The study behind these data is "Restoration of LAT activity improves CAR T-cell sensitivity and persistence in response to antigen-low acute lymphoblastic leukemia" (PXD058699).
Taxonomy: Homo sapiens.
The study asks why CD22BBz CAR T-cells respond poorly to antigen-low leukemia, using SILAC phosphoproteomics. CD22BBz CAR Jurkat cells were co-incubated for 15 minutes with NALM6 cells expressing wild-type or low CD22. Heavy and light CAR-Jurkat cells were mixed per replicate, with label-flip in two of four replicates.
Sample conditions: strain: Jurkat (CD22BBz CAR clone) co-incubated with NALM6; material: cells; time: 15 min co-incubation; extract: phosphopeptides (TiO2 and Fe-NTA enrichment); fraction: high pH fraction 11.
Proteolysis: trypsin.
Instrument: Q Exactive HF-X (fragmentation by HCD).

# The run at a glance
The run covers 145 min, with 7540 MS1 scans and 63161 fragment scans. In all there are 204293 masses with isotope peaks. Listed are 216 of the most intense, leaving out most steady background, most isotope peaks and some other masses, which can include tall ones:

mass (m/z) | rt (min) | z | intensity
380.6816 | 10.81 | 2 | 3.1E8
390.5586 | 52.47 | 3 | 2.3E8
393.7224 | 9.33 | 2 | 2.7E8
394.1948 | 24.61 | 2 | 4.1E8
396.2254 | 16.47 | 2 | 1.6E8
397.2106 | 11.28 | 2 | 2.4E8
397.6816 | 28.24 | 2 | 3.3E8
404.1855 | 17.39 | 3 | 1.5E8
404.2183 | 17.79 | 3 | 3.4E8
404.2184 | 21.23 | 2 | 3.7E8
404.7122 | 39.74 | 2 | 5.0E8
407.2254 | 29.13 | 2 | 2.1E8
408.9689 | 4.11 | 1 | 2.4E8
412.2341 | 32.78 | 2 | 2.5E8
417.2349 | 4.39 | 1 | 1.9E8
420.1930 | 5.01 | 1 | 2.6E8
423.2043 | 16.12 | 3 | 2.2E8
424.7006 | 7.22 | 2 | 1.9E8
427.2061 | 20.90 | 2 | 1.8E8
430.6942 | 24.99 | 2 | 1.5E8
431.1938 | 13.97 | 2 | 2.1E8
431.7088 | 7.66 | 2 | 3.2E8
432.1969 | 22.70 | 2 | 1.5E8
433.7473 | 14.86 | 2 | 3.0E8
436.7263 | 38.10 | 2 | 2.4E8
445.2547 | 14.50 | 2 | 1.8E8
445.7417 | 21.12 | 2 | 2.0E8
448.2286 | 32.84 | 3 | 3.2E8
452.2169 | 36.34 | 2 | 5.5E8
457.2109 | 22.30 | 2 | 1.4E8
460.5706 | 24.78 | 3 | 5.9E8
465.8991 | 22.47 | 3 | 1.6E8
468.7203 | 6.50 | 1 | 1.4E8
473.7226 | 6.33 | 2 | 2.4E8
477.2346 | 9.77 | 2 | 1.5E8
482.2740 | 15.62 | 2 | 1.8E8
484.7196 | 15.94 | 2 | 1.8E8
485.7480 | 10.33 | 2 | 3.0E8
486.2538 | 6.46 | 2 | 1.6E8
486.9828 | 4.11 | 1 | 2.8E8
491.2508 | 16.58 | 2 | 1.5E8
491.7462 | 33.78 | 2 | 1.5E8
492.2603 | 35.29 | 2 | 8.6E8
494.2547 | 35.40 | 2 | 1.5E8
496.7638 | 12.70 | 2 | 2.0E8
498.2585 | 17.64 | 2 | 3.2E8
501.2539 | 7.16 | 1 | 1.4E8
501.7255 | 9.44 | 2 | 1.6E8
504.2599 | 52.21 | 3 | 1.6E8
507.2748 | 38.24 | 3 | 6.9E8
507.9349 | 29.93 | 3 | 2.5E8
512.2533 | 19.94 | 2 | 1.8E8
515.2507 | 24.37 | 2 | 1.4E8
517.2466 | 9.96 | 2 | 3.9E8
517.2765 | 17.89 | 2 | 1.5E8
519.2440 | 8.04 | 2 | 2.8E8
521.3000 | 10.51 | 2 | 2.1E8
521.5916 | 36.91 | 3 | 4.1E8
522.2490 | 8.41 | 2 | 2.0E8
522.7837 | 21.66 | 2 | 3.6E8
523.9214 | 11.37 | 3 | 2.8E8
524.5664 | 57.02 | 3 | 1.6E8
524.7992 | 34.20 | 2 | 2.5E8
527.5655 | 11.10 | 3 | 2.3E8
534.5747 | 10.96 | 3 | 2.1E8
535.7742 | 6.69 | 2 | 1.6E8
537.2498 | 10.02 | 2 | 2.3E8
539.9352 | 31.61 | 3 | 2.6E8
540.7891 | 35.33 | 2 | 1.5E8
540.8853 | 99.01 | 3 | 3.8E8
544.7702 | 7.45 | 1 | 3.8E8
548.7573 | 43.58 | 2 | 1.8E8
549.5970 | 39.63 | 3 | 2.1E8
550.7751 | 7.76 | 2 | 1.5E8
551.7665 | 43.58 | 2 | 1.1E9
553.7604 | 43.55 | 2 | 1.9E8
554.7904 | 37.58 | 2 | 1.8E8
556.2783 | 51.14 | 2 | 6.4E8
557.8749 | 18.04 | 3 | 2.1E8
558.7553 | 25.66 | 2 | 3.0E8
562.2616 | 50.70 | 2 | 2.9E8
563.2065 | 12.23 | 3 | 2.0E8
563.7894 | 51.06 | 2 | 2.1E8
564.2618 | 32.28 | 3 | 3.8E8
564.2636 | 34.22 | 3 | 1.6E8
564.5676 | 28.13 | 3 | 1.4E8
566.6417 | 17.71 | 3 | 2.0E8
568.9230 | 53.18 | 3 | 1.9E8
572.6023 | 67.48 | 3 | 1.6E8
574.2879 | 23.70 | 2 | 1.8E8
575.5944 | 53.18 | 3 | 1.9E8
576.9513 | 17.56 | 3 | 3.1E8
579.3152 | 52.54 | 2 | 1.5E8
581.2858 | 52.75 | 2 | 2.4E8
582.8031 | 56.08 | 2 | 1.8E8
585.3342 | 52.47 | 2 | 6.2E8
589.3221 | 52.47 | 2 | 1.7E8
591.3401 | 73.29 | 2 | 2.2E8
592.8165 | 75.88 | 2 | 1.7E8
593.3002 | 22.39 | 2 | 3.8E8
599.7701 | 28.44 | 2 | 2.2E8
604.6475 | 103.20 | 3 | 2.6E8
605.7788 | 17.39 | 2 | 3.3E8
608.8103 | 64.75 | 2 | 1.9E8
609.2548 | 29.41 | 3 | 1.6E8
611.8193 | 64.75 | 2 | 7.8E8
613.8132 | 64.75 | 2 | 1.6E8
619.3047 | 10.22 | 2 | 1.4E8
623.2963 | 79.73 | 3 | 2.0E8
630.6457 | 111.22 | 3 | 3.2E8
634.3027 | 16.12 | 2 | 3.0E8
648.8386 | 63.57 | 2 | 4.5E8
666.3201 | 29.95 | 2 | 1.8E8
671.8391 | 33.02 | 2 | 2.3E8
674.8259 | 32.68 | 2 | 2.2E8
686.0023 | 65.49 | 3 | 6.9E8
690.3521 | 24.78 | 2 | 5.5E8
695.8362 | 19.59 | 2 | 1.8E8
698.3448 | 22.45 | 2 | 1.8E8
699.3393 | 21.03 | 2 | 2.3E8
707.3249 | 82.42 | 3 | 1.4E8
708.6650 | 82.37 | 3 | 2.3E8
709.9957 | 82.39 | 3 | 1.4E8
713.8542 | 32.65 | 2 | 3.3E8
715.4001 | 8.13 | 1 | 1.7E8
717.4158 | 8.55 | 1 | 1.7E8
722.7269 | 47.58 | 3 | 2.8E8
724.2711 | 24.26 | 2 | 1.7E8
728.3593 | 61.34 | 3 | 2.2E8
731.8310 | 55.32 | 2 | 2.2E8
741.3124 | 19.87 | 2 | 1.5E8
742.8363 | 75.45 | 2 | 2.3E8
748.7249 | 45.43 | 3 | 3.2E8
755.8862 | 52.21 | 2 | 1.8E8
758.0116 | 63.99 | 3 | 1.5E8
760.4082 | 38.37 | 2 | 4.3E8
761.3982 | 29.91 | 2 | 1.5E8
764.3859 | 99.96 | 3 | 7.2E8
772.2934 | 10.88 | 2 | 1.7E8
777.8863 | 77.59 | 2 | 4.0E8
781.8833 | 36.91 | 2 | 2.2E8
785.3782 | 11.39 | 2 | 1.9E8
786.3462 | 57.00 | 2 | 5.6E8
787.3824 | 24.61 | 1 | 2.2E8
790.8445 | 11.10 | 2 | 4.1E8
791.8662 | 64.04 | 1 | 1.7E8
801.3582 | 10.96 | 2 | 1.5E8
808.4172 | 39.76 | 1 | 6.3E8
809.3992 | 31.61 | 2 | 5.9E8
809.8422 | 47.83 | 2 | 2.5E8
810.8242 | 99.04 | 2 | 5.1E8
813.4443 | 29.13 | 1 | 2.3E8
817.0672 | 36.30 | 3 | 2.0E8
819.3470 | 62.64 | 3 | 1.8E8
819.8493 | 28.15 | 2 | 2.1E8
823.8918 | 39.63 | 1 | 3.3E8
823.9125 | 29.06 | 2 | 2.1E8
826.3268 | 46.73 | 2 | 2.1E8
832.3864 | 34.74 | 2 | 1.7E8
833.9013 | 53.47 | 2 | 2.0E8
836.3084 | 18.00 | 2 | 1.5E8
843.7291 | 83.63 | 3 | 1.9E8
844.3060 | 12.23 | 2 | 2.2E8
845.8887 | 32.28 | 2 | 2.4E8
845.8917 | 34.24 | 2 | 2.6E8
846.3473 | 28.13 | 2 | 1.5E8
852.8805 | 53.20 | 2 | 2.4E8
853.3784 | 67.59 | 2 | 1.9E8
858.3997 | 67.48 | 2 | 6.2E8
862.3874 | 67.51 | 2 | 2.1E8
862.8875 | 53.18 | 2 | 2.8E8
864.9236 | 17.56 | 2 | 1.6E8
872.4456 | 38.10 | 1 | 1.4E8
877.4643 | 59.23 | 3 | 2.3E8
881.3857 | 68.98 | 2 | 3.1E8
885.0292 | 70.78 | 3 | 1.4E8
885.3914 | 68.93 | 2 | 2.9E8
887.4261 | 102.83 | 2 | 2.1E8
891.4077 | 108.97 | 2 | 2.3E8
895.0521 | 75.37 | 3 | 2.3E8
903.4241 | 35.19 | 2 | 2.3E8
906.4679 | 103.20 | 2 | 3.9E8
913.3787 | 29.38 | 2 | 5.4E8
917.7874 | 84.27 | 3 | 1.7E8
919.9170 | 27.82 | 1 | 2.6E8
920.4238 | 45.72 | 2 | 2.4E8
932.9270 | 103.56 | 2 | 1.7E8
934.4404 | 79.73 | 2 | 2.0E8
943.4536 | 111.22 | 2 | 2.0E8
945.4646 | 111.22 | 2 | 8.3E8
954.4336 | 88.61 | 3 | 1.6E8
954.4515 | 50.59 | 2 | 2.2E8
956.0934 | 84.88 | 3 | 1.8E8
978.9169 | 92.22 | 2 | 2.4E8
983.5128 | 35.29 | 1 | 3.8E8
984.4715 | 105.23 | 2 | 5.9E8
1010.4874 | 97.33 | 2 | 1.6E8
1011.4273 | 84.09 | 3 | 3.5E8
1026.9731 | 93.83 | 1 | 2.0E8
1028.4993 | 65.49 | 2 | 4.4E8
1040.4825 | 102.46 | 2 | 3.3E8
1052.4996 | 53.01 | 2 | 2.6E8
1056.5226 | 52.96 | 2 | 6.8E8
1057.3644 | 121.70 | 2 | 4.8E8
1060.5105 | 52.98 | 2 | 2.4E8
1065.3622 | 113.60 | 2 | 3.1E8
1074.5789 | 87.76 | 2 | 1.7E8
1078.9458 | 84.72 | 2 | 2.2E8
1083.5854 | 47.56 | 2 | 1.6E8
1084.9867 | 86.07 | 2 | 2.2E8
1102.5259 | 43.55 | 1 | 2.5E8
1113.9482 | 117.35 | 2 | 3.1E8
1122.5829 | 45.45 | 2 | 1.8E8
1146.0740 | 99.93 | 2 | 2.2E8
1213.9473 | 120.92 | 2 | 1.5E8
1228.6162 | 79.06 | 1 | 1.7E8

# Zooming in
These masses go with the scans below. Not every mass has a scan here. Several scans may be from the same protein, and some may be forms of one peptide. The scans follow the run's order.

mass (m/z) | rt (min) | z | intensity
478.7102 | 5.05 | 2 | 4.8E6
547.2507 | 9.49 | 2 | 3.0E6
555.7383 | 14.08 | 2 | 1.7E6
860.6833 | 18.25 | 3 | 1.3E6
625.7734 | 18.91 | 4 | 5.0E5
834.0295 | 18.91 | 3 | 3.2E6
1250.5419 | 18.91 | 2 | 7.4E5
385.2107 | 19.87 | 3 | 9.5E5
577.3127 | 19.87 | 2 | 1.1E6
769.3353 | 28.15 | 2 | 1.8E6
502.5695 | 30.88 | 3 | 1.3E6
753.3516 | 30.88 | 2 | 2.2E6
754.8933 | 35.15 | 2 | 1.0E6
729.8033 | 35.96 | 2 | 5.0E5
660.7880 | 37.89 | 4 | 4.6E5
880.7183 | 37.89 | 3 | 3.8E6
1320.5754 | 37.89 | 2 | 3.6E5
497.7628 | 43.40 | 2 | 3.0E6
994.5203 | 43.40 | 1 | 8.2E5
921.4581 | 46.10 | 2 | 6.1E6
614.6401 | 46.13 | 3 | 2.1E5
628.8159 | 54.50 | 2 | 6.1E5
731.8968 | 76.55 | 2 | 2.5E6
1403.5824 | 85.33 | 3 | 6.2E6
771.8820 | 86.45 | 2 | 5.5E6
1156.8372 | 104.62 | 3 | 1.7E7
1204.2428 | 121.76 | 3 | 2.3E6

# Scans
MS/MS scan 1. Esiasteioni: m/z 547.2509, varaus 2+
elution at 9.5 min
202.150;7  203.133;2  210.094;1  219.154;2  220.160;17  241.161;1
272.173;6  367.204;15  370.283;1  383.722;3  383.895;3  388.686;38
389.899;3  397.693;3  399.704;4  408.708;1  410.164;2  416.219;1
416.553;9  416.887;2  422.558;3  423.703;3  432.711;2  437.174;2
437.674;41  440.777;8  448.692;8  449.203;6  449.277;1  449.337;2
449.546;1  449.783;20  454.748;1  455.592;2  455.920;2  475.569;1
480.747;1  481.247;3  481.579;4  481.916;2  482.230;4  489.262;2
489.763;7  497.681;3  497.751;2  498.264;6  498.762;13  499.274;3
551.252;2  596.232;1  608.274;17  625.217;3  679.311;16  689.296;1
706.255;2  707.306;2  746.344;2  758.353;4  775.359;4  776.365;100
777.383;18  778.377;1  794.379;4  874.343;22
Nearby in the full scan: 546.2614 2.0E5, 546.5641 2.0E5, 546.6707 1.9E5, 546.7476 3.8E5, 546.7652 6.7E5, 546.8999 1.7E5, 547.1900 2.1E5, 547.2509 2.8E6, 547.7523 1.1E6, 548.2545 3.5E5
Call: SK[Label:2H(4)]PAGS[Phospho]DGER[Label:13C(6)], probability 99%
Protein: Heterogeneous nuclear ribonucleoprotein U-like protein 2 (HNRNPUL2, Q1KMD3)
Identified fragments:
y8-H3PO4	776.365
y8++	437.674
y8-H3PO4++	388.686
y8	874.343
b2	220.160
y6-H3PO4	608.274
y7-H3PO4	679.311
y3	367.204
b2-H2O	202.150
prec-H3PO4++	498.264
y4	482.230
y6	706.255
y5-H3PO4	551.252
b2-NH3	203.133
y9-H3PO4++	454.748

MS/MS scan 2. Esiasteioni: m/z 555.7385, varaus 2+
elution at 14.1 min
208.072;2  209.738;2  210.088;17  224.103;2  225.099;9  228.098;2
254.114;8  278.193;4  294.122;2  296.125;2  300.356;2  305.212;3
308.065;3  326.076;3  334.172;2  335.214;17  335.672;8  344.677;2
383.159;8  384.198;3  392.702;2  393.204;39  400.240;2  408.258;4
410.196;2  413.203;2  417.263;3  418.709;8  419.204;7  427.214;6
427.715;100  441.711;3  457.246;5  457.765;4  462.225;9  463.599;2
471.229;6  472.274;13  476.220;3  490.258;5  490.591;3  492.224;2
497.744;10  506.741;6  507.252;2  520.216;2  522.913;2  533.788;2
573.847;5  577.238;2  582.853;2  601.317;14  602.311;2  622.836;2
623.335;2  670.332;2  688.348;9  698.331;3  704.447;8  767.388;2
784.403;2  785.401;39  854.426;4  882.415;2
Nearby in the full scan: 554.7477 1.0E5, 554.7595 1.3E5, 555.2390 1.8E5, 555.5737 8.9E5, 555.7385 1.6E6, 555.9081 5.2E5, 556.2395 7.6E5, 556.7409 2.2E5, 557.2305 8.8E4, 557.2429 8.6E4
Call: ASS[Phospho]PSEHGPR[Label:13C(6)], probability 99%
Protein: Three-prime repair exonuclease 1 (TREX1, Q9NSU2)
Identified fragments:
y8-H3PO4++	427.715
y7++	393.204
y7	785.401
y3	335.214
y5	601.317
y4	472.274
y6	688.348
y6-H2O++	335.672
y9-H3PO4++	471.229
y2	278.193
y8-H3PO4	854.426
y7-H2O++	384.198
b3-H2O	308.065
b3	326.076
y7-H2O	767.388
b3-H3PO4	228.098
y9++	520.216
y6-H2O	670.332
y6++	344.677

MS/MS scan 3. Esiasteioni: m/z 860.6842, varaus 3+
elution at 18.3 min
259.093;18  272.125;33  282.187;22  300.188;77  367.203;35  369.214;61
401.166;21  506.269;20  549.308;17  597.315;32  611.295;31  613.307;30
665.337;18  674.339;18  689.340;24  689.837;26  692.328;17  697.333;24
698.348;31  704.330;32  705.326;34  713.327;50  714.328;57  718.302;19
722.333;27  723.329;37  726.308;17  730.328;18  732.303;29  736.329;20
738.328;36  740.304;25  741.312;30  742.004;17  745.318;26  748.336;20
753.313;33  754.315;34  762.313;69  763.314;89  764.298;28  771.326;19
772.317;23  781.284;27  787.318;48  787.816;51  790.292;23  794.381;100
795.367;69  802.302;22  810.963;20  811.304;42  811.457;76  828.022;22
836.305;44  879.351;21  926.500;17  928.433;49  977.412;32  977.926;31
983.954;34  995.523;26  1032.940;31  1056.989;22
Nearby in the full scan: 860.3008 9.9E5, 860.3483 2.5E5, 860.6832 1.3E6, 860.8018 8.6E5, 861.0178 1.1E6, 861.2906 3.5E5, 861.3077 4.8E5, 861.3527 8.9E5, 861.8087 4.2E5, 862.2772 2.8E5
Call: AAEEQGDDQDS[Phospho]EK[Label:2H(4)]S[Phospho]K[Label:2H(4)]PAGSDGER[Label:13C(6)], probability 90%
Protein: Heterogeneous nuclear ribonucleoprotein U-like protein 2 (HNRNPUL2, Q1KMD3)
Identified fragments:
y8	794.381
y3	367.203
b3	272.125
y18-H3PO4++	977.412
y11++	613.307
y10-H3PO4	995.523
y7	697.333
prec-H3PO4+++	828.022
b4	401.166
y9	926.500

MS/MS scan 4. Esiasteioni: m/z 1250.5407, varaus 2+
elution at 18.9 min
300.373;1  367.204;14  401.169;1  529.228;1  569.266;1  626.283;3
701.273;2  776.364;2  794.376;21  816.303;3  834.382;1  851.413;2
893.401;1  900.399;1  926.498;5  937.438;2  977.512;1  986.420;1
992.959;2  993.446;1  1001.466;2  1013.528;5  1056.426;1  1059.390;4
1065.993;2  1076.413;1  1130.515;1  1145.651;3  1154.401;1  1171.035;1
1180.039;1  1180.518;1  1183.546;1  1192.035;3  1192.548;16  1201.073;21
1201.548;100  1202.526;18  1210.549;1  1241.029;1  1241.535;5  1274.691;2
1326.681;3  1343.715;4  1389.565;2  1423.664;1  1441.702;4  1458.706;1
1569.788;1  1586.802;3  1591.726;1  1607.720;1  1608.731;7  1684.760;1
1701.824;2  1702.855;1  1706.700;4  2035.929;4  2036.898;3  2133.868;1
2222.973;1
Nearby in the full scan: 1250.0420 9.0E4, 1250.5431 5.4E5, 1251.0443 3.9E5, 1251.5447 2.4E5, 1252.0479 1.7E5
Against scan 3, this peptide measures about 79.96 Da lighter. Recurring here: that scan's b4, y3, y8 and y9.
Call: AAEEQGDDQDS[Phospho]EK[Label:2H(4)]SK[Label:2H(4)]PAGSDGER[Label:13C(6)], probability 99%
Protein: Heterogeneous nuclear ribonucleoprotein U-like protein 2 (HNRNPUL2, Q1KMD3)
Identified fragments:
prec-H3PO4++	1201.548
y8	794.376
y3	367.204
b15-H3PO4	1608.731
y10	1013.528
y9	926.498
prec-H2O++	1241.535
b10	1059.390
y13	1441.702
y13-H3PO4	1343.715
b15	1706.700
b20-H3PO4	2035.929
y15-H3PO4	1586.802
y11	1145.651
y6	626.283
b8	816.303
y8-H2O	776.364
y16-H3PO4++	851.413
y20-H3PO4++	1065.993
y16-H3PO4	1701.824
y18-H3PO4++	937.438
y12	1274.691
b7	701.273
b13-H3PO4	1389.565
y19-H3PO4++	1001.466
y21-H3PO4++	1130.515
b5	529.228
y15-NH3++	834.382
y16++	900.399
y18++	986.420
y15	1684.760
b20	2133.868
b4	401.169
y13-H2O	1423.664
y5	569.266

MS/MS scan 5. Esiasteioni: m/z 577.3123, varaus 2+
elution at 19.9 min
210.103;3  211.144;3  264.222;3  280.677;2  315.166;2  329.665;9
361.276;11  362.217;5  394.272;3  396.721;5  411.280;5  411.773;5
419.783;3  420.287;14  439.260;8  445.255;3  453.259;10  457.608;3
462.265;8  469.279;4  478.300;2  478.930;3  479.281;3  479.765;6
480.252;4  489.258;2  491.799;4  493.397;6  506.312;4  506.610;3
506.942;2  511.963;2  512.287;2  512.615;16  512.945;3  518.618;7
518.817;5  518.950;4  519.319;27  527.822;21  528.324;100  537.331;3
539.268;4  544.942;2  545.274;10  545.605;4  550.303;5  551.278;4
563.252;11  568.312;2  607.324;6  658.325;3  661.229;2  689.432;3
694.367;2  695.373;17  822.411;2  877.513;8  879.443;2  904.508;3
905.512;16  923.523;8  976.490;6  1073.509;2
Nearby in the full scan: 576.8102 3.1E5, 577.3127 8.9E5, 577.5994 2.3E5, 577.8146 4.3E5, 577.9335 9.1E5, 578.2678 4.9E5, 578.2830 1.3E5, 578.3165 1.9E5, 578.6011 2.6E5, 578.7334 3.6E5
Call: TDS[Phospho]R[Label:13C(6)]DK[Label:2H(4)]PLK[Label:2H(4)], probability 98%
Protein: Peptidyl-prolyl cis-trans isomerase B (PPIB, P23284)
Identified fragments:
prec-H3PO4++	528.324
b6-H3PO4	695.373
b8-H3PO4	905.512
y7-H3PO4++	420.287
y3	361.276
b5-H3PO4	563.252
b8-H3PO4++	453.259
y4	493.397
b7-H3PO4++	396.721
y7++	469.279
y2	264.222
internal-PL	211.144
prec-H2O++	568.312
b5	661.229

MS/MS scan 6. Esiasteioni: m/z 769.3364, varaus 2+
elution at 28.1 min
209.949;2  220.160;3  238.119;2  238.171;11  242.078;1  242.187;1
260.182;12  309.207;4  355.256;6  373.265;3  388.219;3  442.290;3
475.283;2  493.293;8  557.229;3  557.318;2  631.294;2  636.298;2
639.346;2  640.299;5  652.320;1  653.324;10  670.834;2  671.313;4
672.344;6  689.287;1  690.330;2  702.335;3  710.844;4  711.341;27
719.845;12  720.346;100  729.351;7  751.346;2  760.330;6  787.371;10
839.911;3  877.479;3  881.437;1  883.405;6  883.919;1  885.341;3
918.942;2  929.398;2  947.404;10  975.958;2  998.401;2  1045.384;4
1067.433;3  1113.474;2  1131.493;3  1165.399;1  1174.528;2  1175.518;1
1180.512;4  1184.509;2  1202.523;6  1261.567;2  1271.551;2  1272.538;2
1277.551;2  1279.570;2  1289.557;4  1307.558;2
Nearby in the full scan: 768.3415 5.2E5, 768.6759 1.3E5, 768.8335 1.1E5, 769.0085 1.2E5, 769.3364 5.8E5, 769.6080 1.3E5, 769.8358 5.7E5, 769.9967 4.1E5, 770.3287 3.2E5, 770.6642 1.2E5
Call: R[Label:13C(6)]PIS[Phospho]DDDC[Carbamidomethyl]PSASK[Label:2H(4)], probability 99%
Protein: E3 ubiquitin-protein ligase UHRF2 (UHRF2, Q96PU4)
Identified fragments:
prec-H3PO4++	720.346
b2	260.182
y2	238.171
b7-H3PO4	787.371
y6	653.324
b8-H3PO4	947.404
y5	493.293
prec-H2O++	760.330
b3-H2O	355.256
b6-H3PO4	672.344
b11-H3PO4	1202.523
b8	1045.384
y3	309.207
y11-H3PO4	1180.512
b12-H3PO4	1289.557
y2-H2O	220.160
b7	885.341
b3	373.265
y10-H3PO4	1067.433
b4-H3PO4	442.290
b10-H3PO4	1131.493
b5-H3PO4	557.318
y9	998.401
y12-H3PO4	1277.551
y6-NH3	636.298
y5-H2O	475.283
y10	1165.399

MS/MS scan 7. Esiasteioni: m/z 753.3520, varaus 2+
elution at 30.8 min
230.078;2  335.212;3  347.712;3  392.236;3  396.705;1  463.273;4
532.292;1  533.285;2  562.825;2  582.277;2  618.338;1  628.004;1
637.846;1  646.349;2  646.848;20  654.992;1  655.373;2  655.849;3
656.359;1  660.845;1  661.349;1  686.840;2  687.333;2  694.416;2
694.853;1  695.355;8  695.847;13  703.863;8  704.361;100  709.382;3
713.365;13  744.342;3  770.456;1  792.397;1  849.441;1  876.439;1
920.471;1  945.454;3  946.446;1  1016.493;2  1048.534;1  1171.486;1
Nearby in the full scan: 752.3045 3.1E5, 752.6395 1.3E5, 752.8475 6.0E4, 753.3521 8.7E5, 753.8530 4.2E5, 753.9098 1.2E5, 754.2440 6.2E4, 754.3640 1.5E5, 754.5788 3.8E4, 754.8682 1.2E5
Call: DGGLGAAGDR[Label:13C(6)]S[Phospho]AGPGR[Label:13C(6)], probability 99%
Protein: Docking protein 3 (DOK3, Q7L591)
Identified fragments:
prec-H3PO4++	704.361
y15-H3PO4++	646.848
y15++	695.847
y5	463.273
y4	392.236
prec-H2O++	744.342
b11-H3PO4	945.454
y3	335.212
b3	230.078
y12-H3PO4++	533.285
b12-H3PO4	1016.493
y7-H3PO4	694.416
y15-NH3++	687.333
y15-H2O++	686.840
y12++	582.277
y14-H3PO4++	618.338
y7	792.397
y6-H3PO4	532.292
b13	1171.486
b10	876.439
y9-H2O	946.446

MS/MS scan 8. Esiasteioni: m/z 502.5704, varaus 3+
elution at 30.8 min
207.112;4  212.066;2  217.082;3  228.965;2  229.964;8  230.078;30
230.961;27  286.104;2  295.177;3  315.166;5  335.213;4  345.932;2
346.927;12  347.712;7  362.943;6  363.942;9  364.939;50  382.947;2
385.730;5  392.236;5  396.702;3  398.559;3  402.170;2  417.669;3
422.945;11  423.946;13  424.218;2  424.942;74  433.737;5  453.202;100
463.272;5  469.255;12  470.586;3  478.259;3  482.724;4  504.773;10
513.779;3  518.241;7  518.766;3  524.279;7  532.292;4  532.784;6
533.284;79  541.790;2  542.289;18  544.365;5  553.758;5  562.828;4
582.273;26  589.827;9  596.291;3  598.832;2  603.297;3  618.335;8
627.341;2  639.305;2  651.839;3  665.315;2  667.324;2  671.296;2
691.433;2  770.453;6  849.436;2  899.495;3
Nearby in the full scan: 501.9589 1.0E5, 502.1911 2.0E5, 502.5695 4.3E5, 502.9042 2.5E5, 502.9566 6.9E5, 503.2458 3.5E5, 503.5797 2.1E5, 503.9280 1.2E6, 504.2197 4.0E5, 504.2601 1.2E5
The same neutral mass as scan 7, in a different charge state and at about the same time. The peaks in common include scan 7's b3, y3, y4, y5 and y12++.
Call: DGGLGAAGDR[Label:13C(6)]S[Phospho]AGPGR[Label:13C(6)], probability 99%
Protein: Docking protein 3 (DOK3, Q7L591)
Identified fragments:
y12-H3PO4++	533.284
b3	230.078
y12++	582.273
y10-H3PO4++	469.255
y11-H3PO4++	504.773
y13-H3PO4++	589.827
y14-H3PO4++	618.335
y7-H3PO4++	347.712
y10++	518.241
y9-H3PO4++	433.737
y5	463.272
y4	392.236
y11++	553.758
y9++	482.724
y3	335.213
y6-H3PO4	532.292
y7++	396.702
b3-H2O	212.066
y14++	667.324

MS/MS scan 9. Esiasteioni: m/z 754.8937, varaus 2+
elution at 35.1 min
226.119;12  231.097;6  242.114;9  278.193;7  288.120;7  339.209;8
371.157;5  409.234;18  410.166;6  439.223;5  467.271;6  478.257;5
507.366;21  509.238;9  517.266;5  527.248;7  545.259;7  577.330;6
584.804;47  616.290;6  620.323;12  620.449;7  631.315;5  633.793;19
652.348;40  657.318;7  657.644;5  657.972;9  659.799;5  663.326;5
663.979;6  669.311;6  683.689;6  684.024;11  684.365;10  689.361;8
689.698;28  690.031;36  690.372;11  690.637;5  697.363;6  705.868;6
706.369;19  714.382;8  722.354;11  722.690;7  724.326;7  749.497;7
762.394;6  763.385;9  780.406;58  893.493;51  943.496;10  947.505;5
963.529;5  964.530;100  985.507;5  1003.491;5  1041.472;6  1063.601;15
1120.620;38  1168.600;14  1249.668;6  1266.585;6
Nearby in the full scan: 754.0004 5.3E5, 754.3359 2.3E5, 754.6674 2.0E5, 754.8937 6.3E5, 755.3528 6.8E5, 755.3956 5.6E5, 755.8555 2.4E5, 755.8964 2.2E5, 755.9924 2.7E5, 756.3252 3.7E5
Call: ASTEGVAIQGQQGTR[Label:13C(6)], probability 99%
Protein: Nuclear pore complex protein Nup205 (NUP205, Q92621)
Identified fragments:
y9	964.530
y7	780.406
y8	893.493
y6	652.348
y11	1120.620
y10	1063.601
y7-NH3	763.385
b3-H2O	242.114
y3	339.209
b6-H2O	527.248
b6	545.259
internal-TEG	288.120
y12	1249.668
b7	616.290
internal-TE	231.097
y7-H2O	762.394
y4	467.271
a6	517.266
y9-NH3	947.505
b4-H2O	371.157

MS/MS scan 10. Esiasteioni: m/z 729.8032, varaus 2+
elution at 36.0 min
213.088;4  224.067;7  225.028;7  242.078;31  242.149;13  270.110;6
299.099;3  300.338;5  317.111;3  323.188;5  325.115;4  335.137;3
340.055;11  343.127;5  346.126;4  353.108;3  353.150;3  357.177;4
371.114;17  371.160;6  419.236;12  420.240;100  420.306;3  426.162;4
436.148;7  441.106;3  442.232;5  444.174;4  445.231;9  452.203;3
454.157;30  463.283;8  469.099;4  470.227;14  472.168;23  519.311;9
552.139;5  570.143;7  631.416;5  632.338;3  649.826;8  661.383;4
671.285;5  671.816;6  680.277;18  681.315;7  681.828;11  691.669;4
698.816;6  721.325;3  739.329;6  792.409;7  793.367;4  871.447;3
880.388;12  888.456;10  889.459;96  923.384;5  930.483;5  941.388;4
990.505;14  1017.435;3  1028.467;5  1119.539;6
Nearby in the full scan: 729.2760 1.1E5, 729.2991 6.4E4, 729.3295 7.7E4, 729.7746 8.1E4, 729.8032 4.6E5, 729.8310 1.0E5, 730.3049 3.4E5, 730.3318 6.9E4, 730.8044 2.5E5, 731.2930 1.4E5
Call: S[Phospho]GDETPGSEVPGDK[Label:2H(4)], probability 99%
Protein: Heterogeneous nuclear ribonucleoprotein U-like protein 2 (HNRNPUL2, Q1KMD3)
Identified fragments:
y4	420.240
y9	889.459
b3-H3PO4	242.078
b5-H3PO4	472.168
y10	990.505
internal-PGSEV	470.227
b3	340.055
y5	519.311
y9++	445.231
y8	792.409
b5	570.143
b2	225.028
internal-PGSE	371.160
internal-PGD	270.110
y11	1119.539
y3	323.188
b5-H2O	552.139
internal-DET	346.126
b10-H3PO4	941.388
b4	469.099
a4	441.106
y9-H2O	871.447

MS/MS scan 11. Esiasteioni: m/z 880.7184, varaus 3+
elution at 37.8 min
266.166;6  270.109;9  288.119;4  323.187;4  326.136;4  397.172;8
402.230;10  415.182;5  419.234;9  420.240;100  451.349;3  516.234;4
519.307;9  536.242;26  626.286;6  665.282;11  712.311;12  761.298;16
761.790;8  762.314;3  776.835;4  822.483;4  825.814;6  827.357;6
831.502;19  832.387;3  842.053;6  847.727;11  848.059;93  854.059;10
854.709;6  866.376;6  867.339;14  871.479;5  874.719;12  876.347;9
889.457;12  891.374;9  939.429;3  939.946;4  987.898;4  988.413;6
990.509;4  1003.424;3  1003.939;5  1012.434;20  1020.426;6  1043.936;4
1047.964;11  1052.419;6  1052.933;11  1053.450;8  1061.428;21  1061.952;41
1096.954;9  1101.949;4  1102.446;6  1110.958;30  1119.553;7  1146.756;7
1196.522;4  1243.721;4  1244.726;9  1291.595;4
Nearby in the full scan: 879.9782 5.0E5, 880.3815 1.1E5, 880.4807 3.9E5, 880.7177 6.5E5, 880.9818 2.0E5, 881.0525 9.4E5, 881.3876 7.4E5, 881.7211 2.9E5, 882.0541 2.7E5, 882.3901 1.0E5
Compared with scan 10, this peptide measures about 1181.54 Da heavier. The peaks in common include scan 10's y3, y4, y5, y9, y10 and y11.
Call: R[Label:13C(6)]EEDEPEER[Label:13C(6)]S[Phospho]GDETPGSEVPGDK[Label:2H(4)], probability 99%
Protein: Heterogeneous nuclear ribonucleoprotein U-like protein 2 (HNRNPUL2, Q1KMD3)
Identified fragments:
y4	420.240
prec-H3PO4+++	848.059
b19-H3PO4++	1061.952
b19++	1110.958
b4	536.242
b18++	1061.428
b18-H3PO4++	1012.434
b12++	761.298
b14-H2O++	867.339
y9	889.457
prec-H2O+++	874.719
b12-H3PO4++	712.311
b5	665.282
y4-H2O	402.230
internal-PGD	270.109
b7	891.374
y5	519.307
b14++	876.347
y11	1119.553
b10-H3PO4++	626.286
b18-H2O++	1052.419
y16-H2O++	866.376
b19-NH3++	1102.446
b14-H3PO4++	827.357
b13++	825.814
b8	1020.426
y2	266.166
y3	323.187
y10	990.509
b17-H2O++	987.898
b19-H2O++	1101.949
b13-H3PO4++	776.835
y19-H2O++	1043.936
y13	1291.595
b22-H3PO4++	1196.522
y18-H3PO4++	939.429

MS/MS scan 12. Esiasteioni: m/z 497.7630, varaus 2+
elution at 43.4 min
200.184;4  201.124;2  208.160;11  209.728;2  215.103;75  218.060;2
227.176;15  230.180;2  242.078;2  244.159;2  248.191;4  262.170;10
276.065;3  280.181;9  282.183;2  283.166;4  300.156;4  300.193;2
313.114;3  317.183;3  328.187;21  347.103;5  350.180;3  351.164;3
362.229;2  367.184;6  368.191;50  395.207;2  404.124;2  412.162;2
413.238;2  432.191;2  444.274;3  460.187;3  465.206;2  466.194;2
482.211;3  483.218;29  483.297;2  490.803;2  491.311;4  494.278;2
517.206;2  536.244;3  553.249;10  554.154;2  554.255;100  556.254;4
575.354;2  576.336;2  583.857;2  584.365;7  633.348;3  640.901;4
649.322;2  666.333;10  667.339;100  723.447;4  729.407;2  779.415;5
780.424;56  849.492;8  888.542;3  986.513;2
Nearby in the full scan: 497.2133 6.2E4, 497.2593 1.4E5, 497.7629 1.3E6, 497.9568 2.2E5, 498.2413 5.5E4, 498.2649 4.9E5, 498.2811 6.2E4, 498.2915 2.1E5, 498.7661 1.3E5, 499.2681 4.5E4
Call: DVIIADC[Carbamidomethyl]GK[Label:2H(4)], probability 99%
Protein: Peptidyl-prolyl cis-trans isomerase B (PPIB, P23284)
Identified fragments:
y5	554.255
y6	667.339
b2	215.103
y7	780.424
y3	368.191
y4	483.218
b3	328.187
internal-II	227.176
y2	208.160
internal-ADC[Carbamidomethyl]	347.103
internal-IAD	300.156
internal-DC[Carbamidomethyl]	276.065
internal-IADC[Carbamidomethyl]	460.187
y3-H2O	350.180
y5-H2O	536.244
y3-NH3	351.164
internal-ADC[Carbamidomethyl]G	404.124
internal-IIAD	413.238
y4-NH3	466.194
a3	300.193
internal-C[Carbamidomethyl]G	218.060
y4-H2O	465.206

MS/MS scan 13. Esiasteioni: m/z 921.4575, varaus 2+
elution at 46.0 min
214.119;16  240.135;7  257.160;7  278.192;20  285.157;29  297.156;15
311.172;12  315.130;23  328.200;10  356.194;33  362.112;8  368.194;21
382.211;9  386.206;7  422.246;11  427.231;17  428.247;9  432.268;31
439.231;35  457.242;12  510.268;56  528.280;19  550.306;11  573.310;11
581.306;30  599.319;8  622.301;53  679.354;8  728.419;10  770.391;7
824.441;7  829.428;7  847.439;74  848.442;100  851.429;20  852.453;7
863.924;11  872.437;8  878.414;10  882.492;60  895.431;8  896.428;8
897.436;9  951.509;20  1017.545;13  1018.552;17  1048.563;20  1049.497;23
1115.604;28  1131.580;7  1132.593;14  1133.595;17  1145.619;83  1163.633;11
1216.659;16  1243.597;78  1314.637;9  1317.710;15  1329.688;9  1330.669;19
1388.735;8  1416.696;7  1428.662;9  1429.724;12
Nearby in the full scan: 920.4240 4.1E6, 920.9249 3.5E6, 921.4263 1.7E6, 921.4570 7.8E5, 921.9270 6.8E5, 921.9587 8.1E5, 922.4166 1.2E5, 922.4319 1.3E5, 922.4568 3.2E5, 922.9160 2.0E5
Call: AAAAAATAPPS[Phospho]PGPAQPGPR[Label:13C(6)], probability 99%
Protein: Sterile alpha motif domain-containing protein 1 (SAMD1, Q6SPF0)
Identified fragments:
y12-H3PO4	1145.619
y12	1243.597
y9	882.492
b7-H2O	510.268
y12++	622.301
b5	356.194
y4	432.268
b8-H2O	581.306
b4	285.157
y10	1049.497
y2	278.192
y10-H3PO4	951.509
y11-H3PO4	1048.563
b7	528.280
b6	427.231
b3	214.119
y13-H3PO4	1216.659
y14-H3PO4	1317.710
internal-PAQ	297.156
y12-H3PO4++	573.310
y7	728.419
a5	328.200
y13	1314.637
internal-PPS[Phospho]	362.112
y15-H3PO4	1388.735
b8	599.319
a4	257.160

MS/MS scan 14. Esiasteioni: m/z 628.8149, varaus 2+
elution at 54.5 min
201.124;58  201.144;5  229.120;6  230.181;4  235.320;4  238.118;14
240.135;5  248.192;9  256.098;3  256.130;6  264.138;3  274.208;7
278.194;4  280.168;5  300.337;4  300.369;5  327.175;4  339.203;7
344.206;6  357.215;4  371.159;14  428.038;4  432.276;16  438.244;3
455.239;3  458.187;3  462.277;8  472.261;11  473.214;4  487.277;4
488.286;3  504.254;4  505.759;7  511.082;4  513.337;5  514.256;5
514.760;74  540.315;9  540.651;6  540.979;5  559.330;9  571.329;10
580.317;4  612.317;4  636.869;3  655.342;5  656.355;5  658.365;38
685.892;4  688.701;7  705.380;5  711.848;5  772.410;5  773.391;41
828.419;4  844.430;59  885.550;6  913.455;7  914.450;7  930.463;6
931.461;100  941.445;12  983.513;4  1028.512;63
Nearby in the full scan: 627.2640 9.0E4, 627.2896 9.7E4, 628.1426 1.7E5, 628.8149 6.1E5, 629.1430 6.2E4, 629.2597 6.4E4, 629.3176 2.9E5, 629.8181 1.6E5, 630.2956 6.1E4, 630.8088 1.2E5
Call: DLPSADSVQYR[Label:13C(6)], probability 99%
Protein: Nuclear pore complex protein Nup205 (NUP205, Q92621)
Identified fragments:
y8	931.461
y9++	514.760
y9	1028.512
y7	844.430
a2	201.124
y6	773.391
y5	658.365
internal-PSAD	371.159
internal-PSA-H2O	238.118
y3	472.261
y4	571.329
y8-H2O	913.455
y9-H2O++	505.759
y2	344.206
b2	229.120
internal-PSA	256.130
y2-NH3	327.175
internal-PSADS	458.187
y3-NH3	455.239

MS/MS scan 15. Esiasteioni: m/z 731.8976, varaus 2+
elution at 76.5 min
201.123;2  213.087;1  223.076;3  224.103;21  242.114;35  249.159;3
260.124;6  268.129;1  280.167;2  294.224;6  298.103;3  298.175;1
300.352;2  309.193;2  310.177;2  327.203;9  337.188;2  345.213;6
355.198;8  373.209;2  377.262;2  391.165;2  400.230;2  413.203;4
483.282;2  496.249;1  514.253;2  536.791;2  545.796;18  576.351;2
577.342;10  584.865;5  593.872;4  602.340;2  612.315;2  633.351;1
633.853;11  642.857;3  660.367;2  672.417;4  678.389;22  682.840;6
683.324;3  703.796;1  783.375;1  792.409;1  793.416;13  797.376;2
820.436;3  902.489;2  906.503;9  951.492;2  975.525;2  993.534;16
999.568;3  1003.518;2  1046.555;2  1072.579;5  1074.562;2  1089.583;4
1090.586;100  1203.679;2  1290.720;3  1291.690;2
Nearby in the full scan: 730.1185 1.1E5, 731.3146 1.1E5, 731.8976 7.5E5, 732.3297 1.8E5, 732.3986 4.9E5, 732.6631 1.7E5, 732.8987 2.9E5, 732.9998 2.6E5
Call: ATSLPSLDTPGELR[Label:13C(6)], probability 99%
Protein: Docking protein 3 (DOK3, Q7L591)
Identified fragments:
y10	1090.586
b3-H2O	242.114
y6	678.389
y10++	545.796
y9	993.534
y7	793.416
y5	577.342
y8	906.503
b4-H2O	355.198
b3	260.124
y2	294.224
a4	345.213
y10-H2O	1072.579
internal-PSLD	413.203
internal-SLP-H2O	280.167
internal-SL	201.123
y11++	602.340
y10-H2O++	536.791
b4	373.209
internal-PSLDT	514.253
y11	1203.679
y9-H2O	975.525
internal-SLP	298.175

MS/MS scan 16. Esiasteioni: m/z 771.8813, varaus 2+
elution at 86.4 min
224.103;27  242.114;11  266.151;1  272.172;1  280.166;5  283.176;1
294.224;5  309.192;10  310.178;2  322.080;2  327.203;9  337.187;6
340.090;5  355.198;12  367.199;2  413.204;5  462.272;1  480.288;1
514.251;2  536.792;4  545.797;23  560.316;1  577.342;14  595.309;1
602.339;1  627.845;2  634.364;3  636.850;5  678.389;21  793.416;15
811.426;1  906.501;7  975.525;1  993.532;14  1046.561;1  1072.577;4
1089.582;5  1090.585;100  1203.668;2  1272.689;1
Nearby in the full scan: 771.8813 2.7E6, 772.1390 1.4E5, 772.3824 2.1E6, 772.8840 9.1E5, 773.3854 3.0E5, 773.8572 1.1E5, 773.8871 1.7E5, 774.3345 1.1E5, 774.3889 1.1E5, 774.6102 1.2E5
Against scan 15, the neutral mass is about 79.97 Da heavier. Shared peaks include scan 15's y6, y7, y8, y9, y10, y10++, y11 and y11++. Moved by the same mass: that scan's b3 to 340.090.
Call: ATS[Phospho]LPSLDTPGELR[Label:13C(6)], probability 95%
Protein: Docking protein 3 (DOK3, Q7L591)
Identified fragments:
y10	1090.585
y10++	545.797
y6	678.389
y7	793.416
y5	577.342
y9	993.532
b4-H3PO4	355.198
b3-H3PO4	242.114
y8	906.501
y2	294.224
y12-H3PO4++	636.850
b3	340.090
internal-PSLD	413.204
y10-H2O	1072.577
y10-H2O++	536.792
y11	1203.668
b3-H2O	322.080
internal-PSLDT	514.251
y12-H3PO4	1272.689
y4	480.288
y11++	602.339
y5-NH3	560.316
y9-H2O	975.525
y4-H2O	462.272

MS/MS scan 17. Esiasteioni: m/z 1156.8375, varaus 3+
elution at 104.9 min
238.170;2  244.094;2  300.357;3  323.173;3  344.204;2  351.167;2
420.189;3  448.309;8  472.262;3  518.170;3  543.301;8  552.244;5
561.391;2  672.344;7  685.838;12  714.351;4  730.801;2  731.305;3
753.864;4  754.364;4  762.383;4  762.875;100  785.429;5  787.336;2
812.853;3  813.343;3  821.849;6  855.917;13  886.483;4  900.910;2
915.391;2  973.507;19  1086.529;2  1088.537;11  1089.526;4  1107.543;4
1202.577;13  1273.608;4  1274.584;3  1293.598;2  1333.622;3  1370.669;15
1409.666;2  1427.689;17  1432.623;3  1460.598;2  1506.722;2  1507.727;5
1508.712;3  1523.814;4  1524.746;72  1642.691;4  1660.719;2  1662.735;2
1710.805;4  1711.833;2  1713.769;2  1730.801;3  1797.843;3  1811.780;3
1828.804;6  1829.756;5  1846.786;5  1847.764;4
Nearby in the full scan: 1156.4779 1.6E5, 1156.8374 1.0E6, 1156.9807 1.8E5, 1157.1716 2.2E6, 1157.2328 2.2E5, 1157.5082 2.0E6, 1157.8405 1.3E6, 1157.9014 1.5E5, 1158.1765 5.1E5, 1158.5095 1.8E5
Call: S[Phospho]PTTS[Phospho]PIYHNGQDLSWPGPANDSTLEAQYR[Label:13C(6)], probability 65% or S[Phospho]PTT[Phospho]SPIYHNGQDLSWPGPANDSTLEAQYR[Label:13C(6)], probability 10% or SPTT[Phospho]S[Phospho]PIYHNGQDLSWPGPANDSTLEAQYR[Label:13C(6)], probability 5% or SPT[Phospho]TS[Phospho]PIYHNGQDLSWPGPANDSTLEAQYR[Label:13C(6)], probability 5%
Protein: Docking protein 3 (DOK3, Q7L591)
Identified fragments, assuming the first:
y14++	762.875
y14	1524.746
y8	973.507
y13	1427.689
y12	1370.669
y15++	855.917
y10	1202.577
y12++	685.838
y9	1088.537
y4	543.301
y5	672.344
y6	785.429
b16-H3PO4	1846.786
y14-NH3	1507.727
internal-PGPAND	552.244
y7	886.483
y11	1273.608
y14-NH3++	754.364
y15	1710.805
y14-H2O++	753.864
y13++	714.351
y3	472.262
internal-PGPA	323.173
b13-H3PO4++ isotope	731.305
y16	1797.843
b14-H3PO4++	787.336
b13-H3PO4	1460.598
b15-H3PO4	1660.719
b13-H3PO4++	730.801
y2	344.204
y14-H2O	1506.722
y13-H2O	1409.666
internal-QD	244.094

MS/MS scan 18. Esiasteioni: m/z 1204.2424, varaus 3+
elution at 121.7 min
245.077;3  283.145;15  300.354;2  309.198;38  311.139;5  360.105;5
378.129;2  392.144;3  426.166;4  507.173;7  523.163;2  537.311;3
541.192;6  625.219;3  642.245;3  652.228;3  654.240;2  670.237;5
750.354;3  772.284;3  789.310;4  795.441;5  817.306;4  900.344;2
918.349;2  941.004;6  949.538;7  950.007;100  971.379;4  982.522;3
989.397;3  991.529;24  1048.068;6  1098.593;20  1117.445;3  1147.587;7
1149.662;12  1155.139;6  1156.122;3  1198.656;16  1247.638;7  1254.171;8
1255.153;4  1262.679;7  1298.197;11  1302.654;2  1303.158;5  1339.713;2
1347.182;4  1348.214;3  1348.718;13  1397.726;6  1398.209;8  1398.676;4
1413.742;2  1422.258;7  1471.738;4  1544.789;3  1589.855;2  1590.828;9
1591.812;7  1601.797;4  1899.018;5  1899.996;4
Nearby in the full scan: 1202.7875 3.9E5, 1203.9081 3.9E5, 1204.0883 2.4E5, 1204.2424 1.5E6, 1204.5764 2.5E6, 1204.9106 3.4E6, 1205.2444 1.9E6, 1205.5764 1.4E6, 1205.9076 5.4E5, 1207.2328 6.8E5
Call: YFDDEFTAQSITIT[Phospho]PPDR[Label:13C(6)]YDSLGLLELDQR[Label:13C(6)], probability 99%
Protein: RAC-beta serine/threonine-protein kinase (AKT2, P31751)
Identified fragments:
y16++	950.007
y2	309.198
y17-H3PO4++	991.529
y19-H3PO4++	1098.593
y21-H3PO4++	1198.656
a2	283.145
y24-H3PO4++	1348.718
y10	1149.662
y23-H3PO4++	1298.197
y21++	1247.638
y19++	1147.587
y8	949.538
y22-H3PO4++	1262.679
internal-FDDE	507.173
y25-H3PO4++	1422.258
y20-H3PO4++	1155.139
y18-H3PO4++	1048.068
y24++	1397.726
b4	541.192
y16-H2O++	941.004
b5	670.237
y13++	795.441
y22-NH3++	1303.158
y16	1899.018
b2	311.139
internal-DDE	360.105
b3	426.166
b8-H2O	971.379
y23++	1347.182
y28-H3PO4++	1601.797
b6	817.306
a6	789.310
a5	642.245
internal-PPDR[Label:13C(6)]YD	750.354
b8	989.397
internal-DE	245.077
y4	537.311
b9	1117.445
b5-H2O	652.228
internal-DEF	392.144
internal-FDD	378.129
y13	1589.855
b7	918.349
b7-H2O	900.344
y22-H2O++	1302.654

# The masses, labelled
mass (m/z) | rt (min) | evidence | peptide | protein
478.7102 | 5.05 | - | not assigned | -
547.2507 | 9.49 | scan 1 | SK[Label:2H(4)]PAGS[Phospho]DGER[Label:13C(6)] | HNRNPUL2
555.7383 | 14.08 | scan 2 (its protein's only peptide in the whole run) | ASS[Phospho]PSEHGPR[Label:13C(6)] | TREX1 (rests on one peptide)
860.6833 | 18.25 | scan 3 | AAEEQGDDQDS[Phospho]EK[Label:2H(4)]S[Phospho]K[Label:2H(4)]PAGSDGER[Label:13C(6)] | HNRNPUL2
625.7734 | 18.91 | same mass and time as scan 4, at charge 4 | AAEEQGDDQDS[Phospho]EK[Label:2H(4)]SK[Label:2H(4)]PAGSDGER[Label:13C(6)] | HNRNPUL2
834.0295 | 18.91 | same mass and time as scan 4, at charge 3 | AAEEQGDDQDS[Phospho]EK[Label:2H(4)]SK[Label:2H(4)]PAGSDGER[Label:13C(6)] | HNRNPUL2
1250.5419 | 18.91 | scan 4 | AAEEQGDDQDS[Phospho]EK[Label:2H(4)]SK[Label:2H(4)]PAGSDGER[Label:13C(6)] | HNRNPUL2
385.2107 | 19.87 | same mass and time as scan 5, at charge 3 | TDS[Phospho]R[Label:13C(6)]DK[Label:2H(4)]PLK[Label:2H(4)] | PPIB
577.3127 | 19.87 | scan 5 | TDS[Phospho]R[Label:13C(6)]DK[Label:2H(4)]PLK[Label:2H(4)] | PPIB
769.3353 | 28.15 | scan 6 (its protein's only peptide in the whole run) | R[Label:13C(6)]PIS[Phospho]DDDC[Carbamidomethyl]PSASK[Label:2H(4)] | UHRF2 (rests on one peptide)
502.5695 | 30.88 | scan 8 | DGGLGAAGDR[Label:13C(6)]S[Phospho]AGPGR[Label:13C(6)] | DOK3
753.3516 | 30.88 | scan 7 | DGGLGAAGDR[Label:13C(6)]S[Phospho]AGPGR[Label:13C(6)] | DOK3
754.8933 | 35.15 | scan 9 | ASTEGVAIQGQQGTR[Label:13C(6)] | NUP205
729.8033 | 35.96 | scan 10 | S[Phospho]GDETPGSEVPGDK[Label:2H(4)] | HNRNPUL2
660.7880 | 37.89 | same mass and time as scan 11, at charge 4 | R[Label:13C(6)]EEDEPEER[Label:13C(6)]S[Phospho]GDETPGSEVPGDK[Label:2H(4)] | HNRNPUL2
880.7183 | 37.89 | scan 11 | R[Label:13C(6)]EEDEPEER[Label:13C(6)]S[Phospho]GDETPGSEVPGDK[Label:2H(4)] | HNRNPUL2
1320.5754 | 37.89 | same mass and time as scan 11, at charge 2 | R[Label:13C(6)]EEDEPEER[Label:13C(6)]S[Phospho]GDETPGSEVPGDK[Label:2H(4)] | HNRNPUL2
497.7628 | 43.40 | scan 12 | DVIIADC[Carbamidomethyl]GK[Label:2H(4)] | PPIB
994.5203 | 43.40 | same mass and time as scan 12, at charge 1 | DVIIADC[Carbamidomethyl]GK[Label:2H(4)] | PPIB
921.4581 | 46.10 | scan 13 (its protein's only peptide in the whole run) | AAAAAATAPPS[Phospho]PGPAQPGPR[Label:13C(6)] | SAMD1 (rests on one peptide)
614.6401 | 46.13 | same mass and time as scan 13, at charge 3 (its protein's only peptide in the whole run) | AAAAAATAPPS[Phospho]PGPAQPGPR[Label:13C(6)] | SAMD1 (rests on one peptide)
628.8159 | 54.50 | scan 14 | DLPSADSVQYR[Label:13C(6)] | NUP205
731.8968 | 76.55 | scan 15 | ATSLPSLDTPGELR[Label:13C(6)] | DOK3
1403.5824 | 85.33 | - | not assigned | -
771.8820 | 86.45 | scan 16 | ATS[Phospho]LPSLDTPGELR[Label:13C(6)] | DOK3
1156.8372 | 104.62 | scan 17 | S[Phospho]PTTS[Phospho]PIYHNGQDLSWPGPANDSTLEAQYR[Label:13C(6)] (site uncertain) | DOK3
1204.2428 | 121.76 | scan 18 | YFDDEFTAQSITIT[Phospho]PPDR[Label:13C(6)]YDSLGLLELDQR[Label:13C(6)] | AKT2

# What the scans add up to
- Scans 1, 3, 4, 10 and 11: 4 peptides of Heterogeneous nuclear ribonucleoprotein U-like protein 2 (HNRNPUL2, Q1KMD3). These scans cover residues 152-197 of its 747 residues.
- Scans 5 and 12: 2 peptides of Peptidyl-prolyl cis-trans isomerase B (PPIB, P23284). These scans cover residues 187-204 of its 216 residues.
- Scans 7, 8, 15, 16 and 17: 3 peptides of Docking protein 3 (DOK3, Q7L591). These scans cover residues 106-121, 328-341 and 425-454 of its 496 residues.
- Scans 9 and 14: 2 peptides of Nuclear pore complex protein Nup205 (NUP205, Q92621). These scans cover residues 70-84 and 572-582 of its 2012 residues.